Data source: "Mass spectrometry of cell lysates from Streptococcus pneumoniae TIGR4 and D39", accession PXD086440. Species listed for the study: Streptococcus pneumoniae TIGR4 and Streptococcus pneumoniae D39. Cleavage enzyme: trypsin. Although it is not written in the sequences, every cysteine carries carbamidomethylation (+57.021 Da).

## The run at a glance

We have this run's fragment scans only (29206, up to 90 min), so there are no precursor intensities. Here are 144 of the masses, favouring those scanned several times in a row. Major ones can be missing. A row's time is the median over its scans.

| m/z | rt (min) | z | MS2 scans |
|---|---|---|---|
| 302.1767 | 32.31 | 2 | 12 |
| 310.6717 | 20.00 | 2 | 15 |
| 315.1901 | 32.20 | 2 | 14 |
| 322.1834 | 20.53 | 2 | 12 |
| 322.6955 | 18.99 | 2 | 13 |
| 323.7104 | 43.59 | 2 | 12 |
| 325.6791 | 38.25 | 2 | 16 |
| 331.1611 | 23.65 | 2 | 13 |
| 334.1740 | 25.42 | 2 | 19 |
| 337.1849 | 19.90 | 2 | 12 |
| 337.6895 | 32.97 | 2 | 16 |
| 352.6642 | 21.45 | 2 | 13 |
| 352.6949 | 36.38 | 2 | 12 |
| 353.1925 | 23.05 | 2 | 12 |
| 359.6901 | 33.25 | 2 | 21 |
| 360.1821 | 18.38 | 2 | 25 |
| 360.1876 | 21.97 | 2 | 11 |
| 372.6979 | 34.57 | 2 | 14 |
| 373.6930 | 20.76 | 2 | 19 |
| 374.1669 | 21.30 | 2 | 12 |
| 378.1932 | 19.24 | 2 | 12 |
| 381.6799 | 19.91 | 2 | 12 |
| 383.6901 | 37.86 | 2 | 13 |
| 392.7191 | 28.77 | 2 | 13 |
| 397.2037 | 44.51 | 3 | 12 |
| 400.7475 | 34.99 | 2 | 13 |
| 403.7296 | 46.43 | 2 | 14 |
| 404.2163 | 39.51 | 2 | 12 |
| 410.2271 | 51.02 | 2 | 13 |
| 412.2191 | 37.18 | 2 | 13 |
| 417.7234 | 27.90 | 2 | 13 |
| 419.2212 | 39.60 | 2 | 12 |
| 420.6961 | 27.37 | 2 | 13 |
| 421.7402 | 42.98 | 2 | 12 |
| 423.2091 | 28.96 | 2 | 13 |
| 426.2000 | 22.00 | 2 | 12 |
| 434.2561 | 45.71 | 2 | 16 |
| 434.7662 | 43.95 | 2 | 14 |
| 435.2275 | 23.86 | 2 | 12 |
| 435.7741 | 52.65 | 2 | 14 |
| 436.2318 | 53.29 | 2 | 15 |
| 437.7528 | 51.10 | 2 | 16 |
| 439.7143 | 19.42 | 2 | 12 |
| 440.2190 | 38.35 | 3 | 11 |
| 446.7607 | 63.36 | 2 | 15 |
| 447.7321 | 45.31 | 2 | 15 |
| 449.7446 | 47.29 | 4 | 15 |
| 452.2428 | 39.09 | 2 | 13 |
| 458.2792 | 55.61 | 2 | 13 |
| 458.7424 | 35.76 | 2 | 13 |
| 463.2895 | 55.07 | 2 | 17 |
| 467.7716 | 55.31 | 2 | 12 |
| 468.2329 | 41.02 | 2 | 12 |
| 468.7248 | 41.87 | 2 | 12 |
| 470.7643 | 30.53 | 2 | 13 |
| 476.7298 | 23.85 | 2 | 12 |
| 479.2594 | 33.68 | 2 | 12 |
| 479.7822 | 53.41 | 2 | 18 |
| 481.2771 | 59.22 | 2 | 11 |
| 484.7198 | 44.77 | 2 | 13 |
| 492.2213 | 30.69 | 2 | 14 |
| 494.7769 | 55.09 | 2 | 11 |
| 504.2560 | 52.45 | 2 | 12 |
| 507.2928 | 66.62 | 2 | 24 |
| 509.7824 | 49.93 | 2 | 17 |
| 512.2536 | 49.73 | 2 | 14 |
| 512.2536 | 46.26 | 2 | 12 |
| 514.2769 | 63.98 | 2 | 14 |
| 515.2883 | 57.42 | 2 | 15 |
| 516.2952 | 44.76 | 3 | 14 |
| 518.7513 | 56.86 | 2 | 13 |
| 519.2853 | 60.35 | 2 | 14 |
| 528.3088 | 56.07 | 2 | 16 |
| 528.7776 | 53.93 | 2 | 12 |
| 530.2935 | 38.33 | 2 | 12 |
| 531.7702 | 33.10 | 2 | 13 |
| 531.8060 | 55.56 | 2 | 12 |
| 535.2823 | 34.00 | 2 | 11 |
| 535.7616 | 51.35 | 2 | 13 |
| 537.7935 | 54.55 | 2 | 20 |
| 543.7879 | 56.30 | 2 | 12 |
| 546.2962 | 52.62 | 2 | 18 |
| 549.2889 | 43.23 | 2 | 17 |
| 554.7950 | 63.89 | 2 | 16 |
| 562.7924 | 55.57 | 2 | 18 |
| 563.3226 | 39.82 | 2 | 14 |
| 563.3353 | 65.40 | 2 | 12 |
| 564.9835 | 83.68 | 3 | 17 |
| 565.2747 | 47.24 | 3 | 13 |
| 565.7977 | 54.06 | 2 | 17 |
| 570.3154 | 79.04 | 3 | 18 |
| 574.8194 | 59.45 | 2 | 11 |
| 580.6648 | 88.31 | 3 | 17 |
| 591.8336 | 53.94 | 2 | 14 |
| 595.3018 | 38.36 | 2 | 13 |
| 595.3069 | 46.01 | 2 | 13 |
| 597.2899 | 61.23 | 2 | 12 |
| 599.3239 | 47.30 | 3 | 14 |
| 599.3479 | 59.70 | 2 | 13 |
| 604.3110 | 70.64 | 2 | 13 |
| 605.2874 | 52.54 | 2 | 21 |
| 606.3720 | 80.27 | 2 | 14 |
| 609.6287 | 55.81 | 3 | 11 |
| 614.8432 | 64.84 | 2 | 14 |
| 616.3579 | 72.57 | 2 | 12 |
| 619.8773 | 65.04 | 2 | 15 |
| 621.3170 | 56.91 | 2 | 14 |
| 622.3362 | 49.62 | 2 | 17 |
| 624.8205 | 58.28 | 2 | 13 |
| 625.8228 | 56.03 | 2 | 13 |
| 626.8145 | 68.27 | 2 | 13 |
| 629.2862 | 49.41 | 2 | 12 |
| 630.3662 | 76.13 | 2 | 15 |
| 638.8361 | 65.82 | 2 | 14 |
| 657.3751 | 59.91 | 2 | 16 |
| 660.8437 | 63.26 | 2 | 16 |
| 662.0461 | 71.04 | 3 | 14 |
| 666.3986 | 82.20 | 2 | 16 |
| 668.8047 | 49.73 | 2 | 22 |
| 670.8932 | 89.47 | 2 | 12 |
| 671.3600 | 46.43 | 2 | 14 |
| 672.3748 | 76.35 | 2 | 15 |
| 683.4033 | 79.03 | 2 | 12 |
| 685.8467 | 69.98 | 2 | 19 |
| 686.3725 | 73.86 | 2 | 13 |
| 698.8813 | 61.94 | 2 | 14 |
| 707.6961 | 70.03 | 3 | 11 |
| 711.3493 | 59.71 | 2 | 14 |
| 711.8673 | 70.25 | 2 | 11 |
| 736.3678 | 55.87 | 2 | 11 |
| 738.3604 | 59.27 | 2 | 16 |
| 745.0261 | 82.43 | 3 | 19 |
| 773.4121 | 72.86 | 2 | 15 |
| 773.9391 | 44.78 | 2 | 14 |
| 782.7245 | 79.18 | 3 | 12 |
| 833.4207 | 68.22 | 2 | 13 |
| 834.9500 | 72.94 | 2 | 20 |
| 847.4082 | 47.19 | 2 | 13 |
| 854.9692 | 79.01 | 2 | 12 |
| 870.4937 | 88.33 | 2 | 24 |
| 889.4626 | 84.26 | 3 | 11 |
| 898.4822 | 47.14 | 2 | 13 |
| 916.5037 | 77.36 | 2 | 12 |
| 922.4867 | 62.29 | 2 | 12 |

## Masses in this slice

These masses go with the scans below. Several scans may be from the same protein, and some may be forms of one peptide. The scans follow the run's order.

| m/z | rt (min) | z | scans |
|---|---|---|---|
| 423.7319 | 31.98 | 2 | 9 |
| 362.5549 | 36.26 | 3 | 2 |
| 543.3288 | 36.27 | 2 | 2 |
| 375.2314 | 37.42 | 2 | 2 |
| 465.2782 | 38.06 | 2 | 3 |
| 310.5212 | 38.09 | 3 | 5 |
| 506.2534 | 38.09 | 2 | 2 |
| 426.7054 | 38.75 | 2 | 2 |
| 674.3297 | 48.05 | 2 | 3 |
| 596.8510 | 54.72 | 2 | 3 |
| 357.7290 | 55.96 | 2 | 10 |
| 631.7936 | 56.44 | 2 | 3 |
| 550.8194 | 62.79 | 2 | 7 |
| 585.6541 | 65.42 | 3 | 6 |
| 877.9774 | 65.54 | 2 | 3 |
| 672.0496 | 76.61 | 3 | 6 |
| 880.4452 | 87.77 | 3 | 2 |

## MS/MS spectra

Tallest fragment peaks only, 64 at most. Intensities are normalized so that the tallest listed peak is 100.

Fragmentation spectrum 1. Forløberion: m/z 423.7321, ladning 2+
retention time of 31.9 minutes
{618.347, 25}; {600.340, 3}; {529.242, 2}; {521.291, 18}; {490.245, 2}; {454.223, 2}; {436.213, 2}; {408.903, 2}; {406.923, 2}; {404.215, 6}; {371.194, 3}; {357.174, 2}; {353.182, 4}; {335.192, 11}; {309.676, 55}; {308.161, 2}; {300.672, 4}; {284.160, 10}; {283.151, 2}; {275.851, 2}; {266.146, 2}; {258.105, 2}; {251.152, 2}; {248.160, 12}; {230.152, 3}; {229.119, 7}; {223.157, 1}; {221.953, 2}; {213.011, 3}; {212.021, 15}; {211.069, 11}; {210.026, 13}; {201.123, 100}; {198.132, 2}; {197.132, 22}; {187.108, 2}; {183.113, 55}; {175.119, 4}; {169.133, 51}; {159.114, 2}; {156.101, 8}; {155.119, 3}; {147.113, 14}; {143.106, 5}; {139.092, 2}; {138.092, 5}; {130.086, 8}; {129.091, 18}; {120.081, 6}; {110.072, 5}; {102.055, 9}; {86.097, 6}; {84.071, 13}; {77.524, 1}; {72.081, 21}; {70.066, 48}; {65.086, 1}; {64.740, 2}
Plausible peptides:
1) EVPVSSTK (98%)
Source protein: 3-oxoacyl-[acyl-carrier-protein] synthase 2 (fabF, A0A0H2ZMK1)
Ions assigned: 70.07 is imm(P) | 72.08 is imm(V) | 102.06 is a1 | 130.09 is y1-NH3 | 147.11 is y1 | 159.11 is internal-VS-CO | 187.11 is internal-VS | 201.12 is a2 | 229.12 is b2 | 230.15 is y2-H2O | 248.16 is y2 | 284.16 is internal-PVS | 300.67 is y6-H2O(2+) | 308.16 is b3-H2O | 309.68 is y6(2+) | 335.19 is y3 | 371.19 is internal-PVSS | 404.22 is y4-H2O | 521.29 is y5 | 600.34 is y6-H2O | 618.35 is y6

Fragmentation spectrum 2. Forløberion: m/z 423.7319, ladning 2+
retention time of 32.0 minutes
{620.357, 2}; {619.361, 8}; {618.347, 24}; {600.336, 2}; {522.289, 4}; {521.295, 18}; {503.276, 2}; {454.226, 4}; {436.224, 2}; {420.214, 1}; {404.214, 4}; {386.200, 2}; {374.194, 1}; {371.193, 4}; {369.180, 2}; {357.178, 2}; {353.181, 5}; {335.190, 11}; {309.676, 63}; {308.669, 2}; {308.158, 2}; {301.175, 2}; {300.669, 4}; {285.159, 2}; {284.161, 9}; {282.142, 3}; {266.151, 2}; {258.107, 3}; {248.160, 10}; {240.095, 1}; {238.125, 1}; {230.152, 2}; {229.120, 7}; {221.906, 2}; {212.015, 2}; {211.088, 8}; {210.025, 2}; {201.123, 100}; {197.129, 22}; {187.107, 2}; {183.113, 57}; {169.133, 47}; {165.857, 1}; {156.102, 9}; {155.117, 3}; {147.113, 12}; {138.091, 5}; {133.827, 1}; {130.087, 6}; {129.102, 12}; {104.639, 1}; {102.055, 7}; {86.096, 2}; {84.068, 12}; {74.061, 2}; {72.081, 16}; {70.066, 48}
The same precursor as scan 1 and at about the same time. Recurring here: that scan's b2, y1, y2, y3, y5, y6 and y6(2+).
Plausible peptides:
1) EVPVSSTK (98%)
Source protein: 3-oxoacyl-[acyl-carrier-protein] synthase 2 (fabF, A0A0H2ZMK1)
Ions assigned: 70.07 is imm(P) | 72.08 is imm(V) | 74.06 is imm(T) | 102.06 is a1 | 129.10 is y1-H2O | 130.09 is y1-NH3 | 147.11 is y1 | 169.13 is internal-VP-CO | 187.11 is internal-VS | 197.13 is internal-VP | 201.12 is a2 | 229.12 is b2 | 230.15 is y2-H2O | 248.16 is y2 | 266.15 is internal-PVS-H2O | 284.16 is internal-PVS | 300.67 is y6-H2O(2+) | 308.16 is b3-H2O | 309.68 is y6(2+) | 335.19 is y3 | 371.19 is internal-PVSS | 404.21 is y4-H2O | 503.28 is y5-H2O | 521.30 is y5 | 600.34 is y6-H2O | 618.35 is y6

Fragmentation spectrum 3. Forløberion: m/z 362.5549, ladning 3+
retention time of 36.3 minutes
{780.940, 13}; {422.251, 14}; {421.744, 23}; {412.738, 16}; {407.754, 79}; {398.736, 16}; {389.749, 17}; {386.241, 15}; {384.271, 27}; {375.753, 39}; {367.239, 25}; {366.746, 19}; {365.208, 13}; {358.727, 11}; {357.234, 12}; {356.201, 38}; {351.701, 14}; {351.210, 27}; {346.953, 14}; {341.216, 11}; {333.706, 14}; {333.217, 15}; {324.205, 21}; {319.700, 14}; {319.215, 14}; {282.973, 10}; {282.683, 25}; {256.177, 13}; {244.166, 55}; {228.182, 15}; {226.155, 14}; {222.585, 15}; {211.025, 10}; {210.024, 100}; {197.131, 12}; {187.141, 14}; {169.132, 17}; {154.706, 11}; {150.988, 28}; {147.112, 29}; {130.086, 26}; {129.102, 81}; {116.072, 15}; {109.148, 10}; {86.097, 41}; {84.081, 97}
Plausible peptides:
1) RVKPM(+15.99)TLPK (99%)
Source protein: 3-oxoacyl-[acyl-carrier-protein] synthase 2 (fabF, A0A0H2ZMK1)
Ions assigned: 84.08 is imm(K-NH3) | 86.10 is imm(L/I) | 129.10 is y1-H2O | 130.09 is y1-NH3 | 147.11 is y1 | 226.16 is y2-H2O | 228.18 is a2 | 244.17 is y2 | 256.18 is b2 | 351.70 is y6(2+) | 356.20 is b6-H2O(2+) | 365.21 is b6(2+) | 367.24 is b3-NH3 | 384.27 is b3 | 412.74 is b7-H2O(2+) | 421.74 is b7(2+)

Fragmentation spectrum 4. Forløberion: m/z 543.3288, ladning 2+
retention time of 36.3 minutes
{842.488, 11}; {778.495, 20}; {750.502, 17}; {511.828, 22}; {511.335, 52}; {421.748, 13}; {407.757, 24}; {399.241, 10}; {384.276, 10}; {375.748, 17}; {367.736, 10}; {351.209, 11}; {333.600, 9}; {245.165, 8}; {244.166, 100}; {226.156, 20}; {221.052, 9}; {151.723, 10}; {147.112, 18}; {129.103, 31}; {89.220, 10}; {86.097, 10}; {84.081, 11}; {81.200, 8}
Same neutral mass as scan 3, at another charge and at about the same time. Recurring here: that scan's b3, b7(2+), y1 and y2.
Plausible peptides:
1) RVKPM(+15.99)TLPK (90%)
Source protein: 3-oxoacyl-[acyl-carrier-protein] synthase 2 (fabF, A0A0H2ZMK1)
Ions assigned: 84.08 is imm(K-NH3) | 86.10 is imm(L/I) | 129.10 is y1-H2O | 147.11 is y1 | 226.16 is y2-H2O | 244.17 is y2 | 384.28 is b3 | 421.75 is b7(2+) | 778.50 is b7-CH4SO | 842.49 is b7

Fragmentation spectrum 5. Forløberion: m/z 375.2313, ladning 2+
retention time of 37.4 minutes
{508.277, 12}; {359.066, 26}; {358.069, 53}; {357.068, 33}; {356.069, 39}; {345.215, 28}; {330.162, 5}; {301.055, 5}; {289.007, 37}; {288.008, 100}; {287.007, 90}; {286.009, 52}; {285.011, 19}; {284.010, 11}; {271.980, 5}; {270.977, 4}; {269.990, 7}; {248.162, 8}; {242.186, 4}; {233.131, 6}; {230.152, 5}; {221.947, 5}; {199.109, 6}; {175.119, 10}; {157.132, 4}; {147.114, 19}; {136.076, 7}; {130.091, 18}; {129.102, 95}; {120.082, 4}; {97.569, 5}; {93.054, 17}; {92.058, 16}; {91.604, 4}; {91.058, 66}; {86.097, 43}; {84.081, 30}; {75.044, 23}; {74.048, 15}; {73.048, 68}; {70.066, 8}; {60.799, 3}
Plausible peptides: no peptide assigned

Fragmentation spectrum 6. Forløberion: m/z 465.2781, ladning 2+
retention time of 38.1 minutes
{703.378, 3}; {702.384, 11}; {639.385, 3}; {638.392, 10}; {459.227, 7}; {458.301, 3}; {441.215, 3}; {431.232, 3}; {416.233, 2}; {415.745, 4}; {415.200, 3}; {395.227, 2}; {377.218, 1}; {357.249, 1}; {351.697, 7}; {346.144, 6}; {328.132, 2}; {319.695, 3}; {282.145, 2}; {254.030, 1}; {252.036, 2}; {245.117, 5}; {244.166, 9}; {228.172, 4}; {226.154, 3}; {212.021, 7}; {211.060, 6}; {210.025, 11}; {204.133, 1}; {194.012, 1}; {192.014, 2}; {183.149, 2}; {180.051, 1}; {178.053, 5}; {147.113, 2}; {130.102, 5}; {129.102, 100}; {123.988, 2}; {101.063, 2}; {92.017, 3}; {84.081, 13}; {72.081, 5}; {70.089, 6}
Against scan 3, the neutral mass is about 156.10 Da lighter. Recurring here: scan 3's y1, y2 and y6(2+). Shifted by that mass: that scan's b3 to 228.17 (b2 here).
Plausible peptides:
1) VKPM(+15.99)TLPK (99%)
Source protein: 3-oxoacyl-[acyl-carrier-protein] synthase 2 (fabF, A0A0H2ZMK1)
Ions assigned: 72.08 is imm(V) | 84.08 is imm(K-NH3) | 129.10 is y1-H2O | 147.11 is y1 | 226.15 is y2-H2O | 228.17 is b2 | 244.17 is y2 | 319.70 is y6-CH4SO(2+) | 351.70 is y6(2+) | 357.25 is y3 | 415.75 is y7(2+) | 458.30 is y4 | 638.39 is y6-CH4SO | 702.38 is y6

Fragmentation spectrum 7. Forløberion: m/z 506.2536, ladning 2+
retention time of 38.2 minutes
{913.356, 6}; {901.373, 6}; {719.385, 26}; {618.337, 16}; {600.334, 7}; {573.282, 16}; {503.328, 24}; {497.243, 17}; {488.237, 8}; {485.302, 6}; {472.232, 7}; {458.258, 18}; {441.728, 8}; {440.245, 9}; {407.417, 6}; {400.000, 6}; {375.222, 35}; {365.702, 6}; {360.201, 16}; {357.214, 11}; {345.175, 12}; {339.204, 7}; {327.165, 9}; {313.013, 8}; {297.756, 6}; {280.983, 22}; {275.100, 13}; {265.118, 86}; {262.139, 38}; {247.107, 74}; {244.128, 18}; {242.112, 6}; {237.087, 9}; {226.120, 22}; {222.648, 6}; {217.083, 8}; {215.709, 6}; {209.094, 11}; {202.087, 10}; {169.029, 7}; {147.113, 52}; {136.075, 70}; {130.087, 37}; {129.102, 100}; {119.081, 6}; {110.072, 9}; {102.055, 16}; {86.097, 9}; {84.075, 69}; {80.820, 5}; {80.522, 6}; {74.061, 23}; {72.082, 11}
Plausible peptides:
1) EYTDKLDK (99%)
Source protein: Manganese ABC transporter substrate-binding lipoprotein PsaA (psaA, P0A4G2)
Ions assigned: 74.06 is imm(T) | 86.10 is imm(L/I) | 102.06 is a1 | 129.10 is y1-H2O | 130.09 is y1-NH3 | 136.08 is imm(Y) | 147.11 is y1 | 217.08 is internal-TD | 244.13 is y2-H2O | 262.14 is y2 | 265.12 is a2 | 275.10 is b2-H2O | 327.17 is internal-TDK-H2O | 345.18 is internal-TDK | 357.21 is y3-H2O | 360.20 is y6(2+) | 375.22 is y3 | 441.73 is y7(2+) | 458.26 is internal-TDKL | 485.30 is y4-H2O | 497.24 is precursor-H2O(2+) | 503.33 is y4 | 600.33 is y5-H2O | 618.34 is y5 | 719.39 is y6

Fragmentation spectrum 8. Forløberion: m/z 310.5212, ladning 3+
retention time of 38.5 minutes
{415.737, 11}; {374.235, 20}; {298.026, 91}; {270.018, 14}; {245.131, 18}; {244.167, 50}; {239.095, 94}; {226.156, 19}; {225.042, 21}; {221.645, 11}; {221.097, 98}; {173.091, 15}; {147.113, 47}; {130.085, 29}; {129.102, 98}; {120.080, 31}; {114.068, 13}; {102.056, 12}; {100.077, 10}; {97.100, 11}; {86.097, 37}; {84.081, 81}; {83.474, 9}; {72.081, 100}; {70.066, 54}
Same neutral mass as scan 6, in a different charge state and at about the same time. Recurring here: scan 6's y1, y2 and y7(2+).
Plausible peptides:
1) VKPM(+15.99)TLPK (90%)
Source protein: 3-oxoacyl-[acyl-carrier-protein] synthase 2 (fabF, A0A0H2ZMK1)
Ions assigned: 70.07 is imm(P) | 72.08 is imm(V) | 84.08 is imm(K-NH3) | 86.10 is imm(L/I) | 129.10 is y1-H2O | 130.09 is y1-NH3 | 147.11 is y1 | 226.16 is y2-H2O | 244.17 is y2 | 415.74 is y7(2+)

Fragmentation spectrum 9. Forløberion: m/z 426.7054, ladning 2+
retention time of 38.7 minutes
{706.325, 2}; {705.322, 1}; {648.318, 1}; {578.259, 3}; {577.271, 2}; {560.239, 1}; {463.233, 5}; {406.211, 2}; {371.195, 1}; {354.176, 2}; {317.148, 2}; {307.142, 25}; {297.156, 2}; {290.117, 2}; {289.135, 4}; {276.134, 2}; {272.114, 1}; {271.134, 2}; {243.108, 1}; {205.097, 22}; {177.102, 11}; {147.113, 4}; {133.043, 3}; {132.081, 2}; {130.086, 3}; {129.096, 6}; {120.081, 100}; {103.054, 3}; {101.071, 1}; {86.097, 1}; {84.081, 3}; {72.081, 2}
Plausible peptides:
1) FGANGVCK (99%)
Source protein: 3-oxoacyl-[acyl-carrier-protein] synthase 2 (fabF, A0A0H2ZMK1)
Ions assigned: 72.08 is imm(V) | 84.08 is imm(K-NH3) | 120.08 is imm(F) | 130.09 is y1-NH3 | 133.04 is imm(C(cam)) | 147.11 is y1 | 177.10 is a2 | 205.10 is b2 | 243.11 is internal-GAN | 276.13 is b3 | 289.14 is y2-H2O | 290.12 is y2-NH3 | 307.14 is y2 | 406.21 is y3 | 463.23 is y4 | 560.24 is y5-NH3 | 577.27 is y5 | 648.32 is y6 | 705.32 is y7

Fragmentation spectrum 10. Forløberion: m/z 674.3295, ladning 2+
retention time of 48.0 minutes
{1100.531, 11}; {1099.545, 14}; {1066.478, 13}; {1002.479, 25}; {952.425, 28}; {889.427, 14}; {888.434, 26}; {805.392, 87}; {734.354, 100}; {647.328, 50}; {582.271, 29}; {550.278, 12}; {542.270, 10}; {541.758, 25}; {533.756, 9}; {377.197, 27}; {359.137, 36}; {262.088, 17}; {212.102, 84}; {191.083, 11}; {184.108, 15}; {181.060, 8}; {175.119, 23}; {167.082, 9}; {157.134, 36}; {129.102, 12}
Plausible peptides:
1) ALPNM(+15.99)ASGNVAMR (99%)
Source protein: 3-oxoacyl-[acyl-carrier-protein] synthase 2 (fabF, A0A0H2ZMK1)
Ions assigned: 157.13 is a2 | 175.12 is y1 | 184.11 is internal-PN-CO | 212.10 is internal-PN | 359.14 is internal-PNM(+15.99) | 377.20 is y3 | 582.27 is y11(2+) | 647.33 is y6 | 734.35 is y7 | 805.39 is y8 | 888.43 is y9-CH4SO | 952.43 is y9 | 1002.48 is y10-CH4SO | 1066.48 is y10

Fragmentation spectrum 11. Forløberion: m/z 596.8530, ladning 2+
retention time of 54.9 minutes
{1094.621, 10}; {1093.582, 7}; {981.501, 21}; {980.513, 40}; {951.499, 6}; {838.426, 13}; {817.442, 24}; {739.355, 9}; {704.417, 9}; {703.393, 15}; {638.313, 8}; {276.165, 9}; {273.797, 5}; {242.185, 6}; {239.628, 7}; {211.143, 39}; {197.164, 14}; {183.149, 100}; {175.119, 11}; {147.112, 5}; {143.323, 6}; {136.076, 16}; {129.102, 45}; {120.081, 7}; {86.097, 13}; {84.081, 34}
Plausible peptides:
1) KLIVTSEGAFK (90%)
Source protein: Manganese ABC transporter substrate-binding lipoprotein PsaA (psaA, P0A4G2)
Ions assigned: 84.08 is imm(K-NH3) | 86.10 is imm(L/I) | 120.08 is imm(F) | 129.10 is y1-H2O | 147.11 is y1 | 242.19 is b2 | 638.31 is y6 | 739.36 is y7 | 838.43 is y8 | 951.50 is y9

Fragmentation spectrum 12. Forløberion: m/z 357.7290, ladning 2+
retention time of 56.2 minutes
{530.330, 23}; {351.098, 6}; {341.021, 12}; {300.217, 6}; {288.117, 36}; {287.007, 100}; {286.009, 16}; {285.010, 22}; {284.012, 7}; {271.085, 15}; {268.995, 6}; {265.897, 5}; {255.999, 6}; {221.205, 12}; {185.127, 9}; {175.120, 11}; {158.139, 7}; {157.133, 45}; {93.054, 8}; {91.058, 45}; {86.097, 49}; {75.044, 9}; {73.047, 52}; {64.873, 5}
Plausible peptides: unassigned

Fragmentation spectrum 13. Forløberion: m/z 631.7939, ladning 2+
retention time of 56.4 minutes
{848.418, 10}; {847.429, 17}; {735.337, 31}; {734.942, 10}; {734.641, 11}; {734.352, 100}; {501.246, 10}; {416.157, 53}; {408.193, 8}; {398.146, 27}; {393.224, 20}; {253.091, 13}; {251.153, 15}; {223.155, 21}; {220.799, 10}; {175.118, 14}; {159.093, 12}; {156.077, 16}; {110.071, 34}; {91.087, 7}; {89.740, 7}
Plausible peptides:
1) YDHLPEDAFR (90%)
Source protein: ATP synthase subunit beta (atpD, Q04HT9)
Ions assigned: 110.07 is imm(H) | 175.12 is y1 | 253.09 is internal-DH | 393.22 is y3 | 398.15 is b3-H2O | 416.16 is b3 | 734.35 is y6 | 847.43 is y7

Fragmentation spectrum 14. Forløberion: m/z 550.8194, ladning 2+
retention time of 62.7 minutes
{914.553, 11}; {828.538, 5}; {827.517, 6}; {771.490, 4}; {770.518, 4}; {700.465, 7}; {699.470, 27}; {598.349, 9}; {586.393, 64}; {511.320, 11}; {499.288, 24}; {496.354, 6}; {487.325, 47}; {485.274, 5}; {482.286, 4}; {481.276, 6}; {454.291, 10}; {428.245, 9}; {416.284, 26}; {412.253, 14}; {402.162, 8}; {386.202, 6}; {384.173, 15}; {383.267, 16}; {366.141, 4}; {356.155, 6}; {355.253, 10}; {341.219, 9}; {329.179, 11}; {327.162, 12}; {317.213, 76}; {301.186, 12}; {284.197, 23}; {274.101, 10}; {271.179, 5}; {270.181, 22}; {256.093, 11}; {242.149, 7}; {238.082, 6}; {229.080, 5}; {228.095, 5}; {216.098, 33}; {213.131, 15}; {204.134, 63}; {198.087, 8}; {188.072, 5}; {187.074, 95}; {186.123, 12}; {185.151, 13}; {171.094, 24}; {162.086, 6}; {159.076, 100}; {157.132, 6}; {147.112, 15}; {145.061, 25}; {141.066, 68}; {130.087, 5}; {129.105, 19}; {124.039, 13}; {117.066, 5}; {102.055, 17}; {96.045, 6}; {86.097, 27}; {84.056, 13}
Plausible peptides:
1) GESGAIVAVLGK (99%)
Source protein: 3-oxoacyl-[acyl-carrier-protein] synthase 2 (fabF, A0A0H2ZMK1)
Ions assigned: 86.10 is imm(L/I) | 102.06 is imm(E) | 117.07 is internal-SG-CO | 130.09 is y1-NH3 | 145.06 is internal-SG | 147.11 is y1 | 159.08 is a2 | 186.12 is y2-H2O | 187.07 is b2 | 198.09 is internal-SGA-H2O | 204.13 is y2 | 216.10 is internal-SGA | 242.15 is internal-GAI | 256.09 is b3-H2O | 270.18 is internal-VAV | 274.10 is b3 | 284.20 is internal-AIV | 317.21 is y3 | 329.18 is internal-SGAI | 341.22 is internal-GAIV | 383.27 is internal-IVAV | 402.16 is b5 | 416.28 is y4 | 487.33 is y5 | 586.39 is y6 | 699.47 is y7 | 770.52 is y8 | 914.55 is y10

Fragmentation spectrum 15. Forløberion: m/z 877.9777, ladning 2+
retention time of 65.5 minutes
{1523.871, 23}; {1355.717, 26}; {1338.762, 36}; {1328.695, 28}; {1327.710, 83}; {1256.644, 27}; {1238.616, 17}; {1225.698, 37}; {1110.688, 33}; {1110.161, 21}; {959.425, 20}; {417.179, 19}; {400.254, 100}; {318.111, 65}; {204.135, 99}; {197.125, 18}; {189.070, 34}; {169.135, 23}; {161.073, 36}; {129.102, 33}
Plausible peptides:
1) GMEVLDTGRPISVPVGK (90%)
Source protein: ATP synthase subunit beta (atpD, Q04HT9)
Ions assigned: 129.10 is y1-H2O | 161.07 is a2 | 189.07 is b2 | 204.14 is y2 | 318.11 is b3 | 400.25 is y4 | 417.18 is b4 | 1225.70 is y12 | 1238.62 is b12-H2O | 1256.64 is b12 | 1327.71 is a13 | 1338.76 is y13 | 1355.72 is b13

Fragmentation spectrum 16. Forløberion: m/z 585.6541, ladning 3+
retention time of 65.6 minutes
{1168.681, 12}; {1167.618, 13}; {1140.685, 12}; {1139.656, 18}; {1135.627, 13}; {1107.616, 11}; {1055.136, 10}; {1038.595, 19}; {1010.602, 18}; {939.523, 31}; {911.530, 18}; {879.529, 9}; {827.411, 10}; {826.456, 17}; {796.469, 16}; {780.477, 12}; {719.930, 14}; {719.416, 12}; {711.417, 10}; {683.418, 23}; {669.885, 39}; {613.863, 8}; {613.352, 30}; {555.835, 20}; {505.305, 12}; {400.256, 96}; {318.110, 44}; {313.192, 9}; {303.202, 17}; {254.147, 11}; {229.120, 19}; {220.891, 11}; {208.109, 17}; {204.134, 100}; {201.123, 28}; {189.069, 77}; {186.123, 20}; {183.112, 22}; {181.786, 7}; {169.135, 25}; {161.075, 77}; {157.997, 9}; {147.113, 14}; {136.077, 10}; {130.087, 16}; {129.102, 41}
Same neutral mass as scan 15, in a different charge state and at about the same time. Recurring here: that scan's b2, b3, y2 and y4.
Plausible peptides:
1) GMEVLDTGRPISVPVGK (99%)
Source protein: ATP synthase subunit beta (atpD, Q04HT9)
Ions assigned: 129.10 is y1-H2O | 130.09 is y1-NH3 | 147.11 is y1 | 161.08 is a2 | 183.11 is internal-IS-H2O | 186.12 is y2-H2O | 189.07 is b2 | 201.12 is internal-IS | 204.13 is y2 | 254.15 is internal-PVG | 303.20 is y3 | 318.11 is b3 | 400.26 is y4 | 505.31 is y10(2+) | 555.84 is y11(2+) | 613.35 is y12(2+) | 669.89 is y13(2+) | 719.42 is y14(2+)

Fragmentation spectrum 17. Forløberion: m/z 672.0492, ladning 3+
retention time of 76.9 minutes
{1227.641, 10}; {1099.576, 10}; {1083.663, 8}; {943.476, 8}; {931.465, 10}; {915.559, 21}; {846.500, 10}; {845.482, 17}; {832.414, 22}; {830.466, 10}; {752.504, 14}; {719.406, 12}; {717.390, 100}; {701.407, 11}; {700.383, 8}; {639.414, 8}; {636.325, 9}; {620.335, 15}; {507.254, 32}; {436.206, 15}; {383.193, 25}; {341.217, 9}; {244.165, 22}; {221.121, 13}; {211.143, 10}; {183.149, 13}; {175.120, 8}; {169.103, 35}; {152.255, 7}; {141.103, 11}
Plausible peptides:
1) KLVQLGIYPAVDPLASSSR (99%)
Source protein: ATP synthase subunit beta (atpD, Q04HT9)
Ions assigned: 175.12 is y1 | 183.15 is internal-PL-CO | 211.14 is internal-PL | 341.22 is internal-LVQ | 383.19 is internal-PAVD | 507.25 is y5 | 620.34 is y6 | 639.41 is b6 | 717.39 is y7 | 752.50 is b7 | 832.41 is y8 | 915.56 is b8 | 1083.66 is b10 | 1099.58 is y11

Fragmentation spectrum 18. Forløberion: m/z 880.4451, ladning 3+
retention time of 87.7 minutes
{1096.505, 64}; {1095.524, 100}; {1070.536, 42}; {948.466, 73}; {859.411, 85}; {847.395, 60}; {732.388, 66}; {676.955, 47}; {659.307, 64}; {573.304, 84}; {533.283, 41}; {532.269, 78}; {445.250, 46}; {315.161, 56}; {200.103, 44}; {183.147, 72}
Plausible peptides:
1) TVSQDTNIPIYAQIFTDSIAEQGK (60%)
2) anything else (40%)
Source protein: Manganese ABC transporter substrate-binding lipoprotein PsaA (psaA, P0A4G2), if the peptide is right
Ions assigned: 200.10 is internal-AQ | 315.16 is y3-NH3 | 532.27 is y5 | 573.30 is internal-PIYAQ | 732.39 is y7 | 859.41 is b8 | 948.47 is y9 | 1095.52 is y10

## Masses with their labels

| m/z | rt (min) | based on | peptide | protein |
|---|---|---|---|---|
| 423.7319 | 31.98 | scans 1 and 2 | EVPVSSTK | fabF |
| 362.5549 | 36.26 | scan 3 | RVKPM(+15.99)TLPK | fabF |
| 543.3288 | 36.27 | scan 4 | RVKPM(+15.99)TLPK | fabF |
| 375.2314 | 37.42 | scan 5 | unassigned | - |
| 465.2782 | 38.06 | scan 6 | VKPM(+15.99)TLPK | fabF |
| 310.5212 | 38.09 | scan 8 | VKPM(+15.99)TLPK | fabF |
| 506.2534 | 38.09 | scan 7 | EYTDKLDK | psaA |
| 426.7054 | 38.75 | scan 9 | FGANGVCK | fabF |
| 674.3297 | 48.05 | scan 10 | ALPNM(+15.99)ASGNVAMR | fabF |
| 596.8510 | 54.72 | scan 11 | KLIVTSEGAFK | psaA |
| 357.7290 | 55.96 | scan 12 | unassigned | - |
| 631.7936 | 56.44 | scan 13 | YDHLPEDAFR | atpD |
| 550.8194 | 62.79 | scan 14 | GESGAIVAVLGK | fabF |
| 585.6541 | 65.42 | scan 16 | GMEVLDTGRPISVPVGK | atpD |
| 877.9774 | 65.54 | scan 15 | GMEVLDTGRPISVPVGK | atpD |
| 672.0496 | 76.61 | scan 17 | KLVQLGIYPAVDPLASSSR | atpD |
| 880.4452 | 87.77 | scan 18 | TVSQDTNIPIYAQIFTDSIAEQGK (uncertain) | psaA, if the peptide is right |

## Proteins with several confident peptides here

- Scans 1, 2, 3, 4, 6, 8, 9, 10 and 14: 6 peptides of 3-oxoacyl-[acyl-carrier-protein] synthase 2 (fabF, A0A0H2ZMK1). These scans cover residues 129-158 and 313-332 of its 411 residues.
- Scans 7 and 11: 2 peptides of Manganese ABC transporter substrate-binding lipoprotein PsaA (psaA, P0A4G2). These scans cover residues 175-182 and 199-209 of its 309 residues. Scan 18 may belong here too.
- Scans 13, 15, 16 and 17: 3 peptides of ATP synthase subunit beta (atpD, Q04HT9). These scans cover residues 70-86, 331-349 and 442-451 of its 468 residues.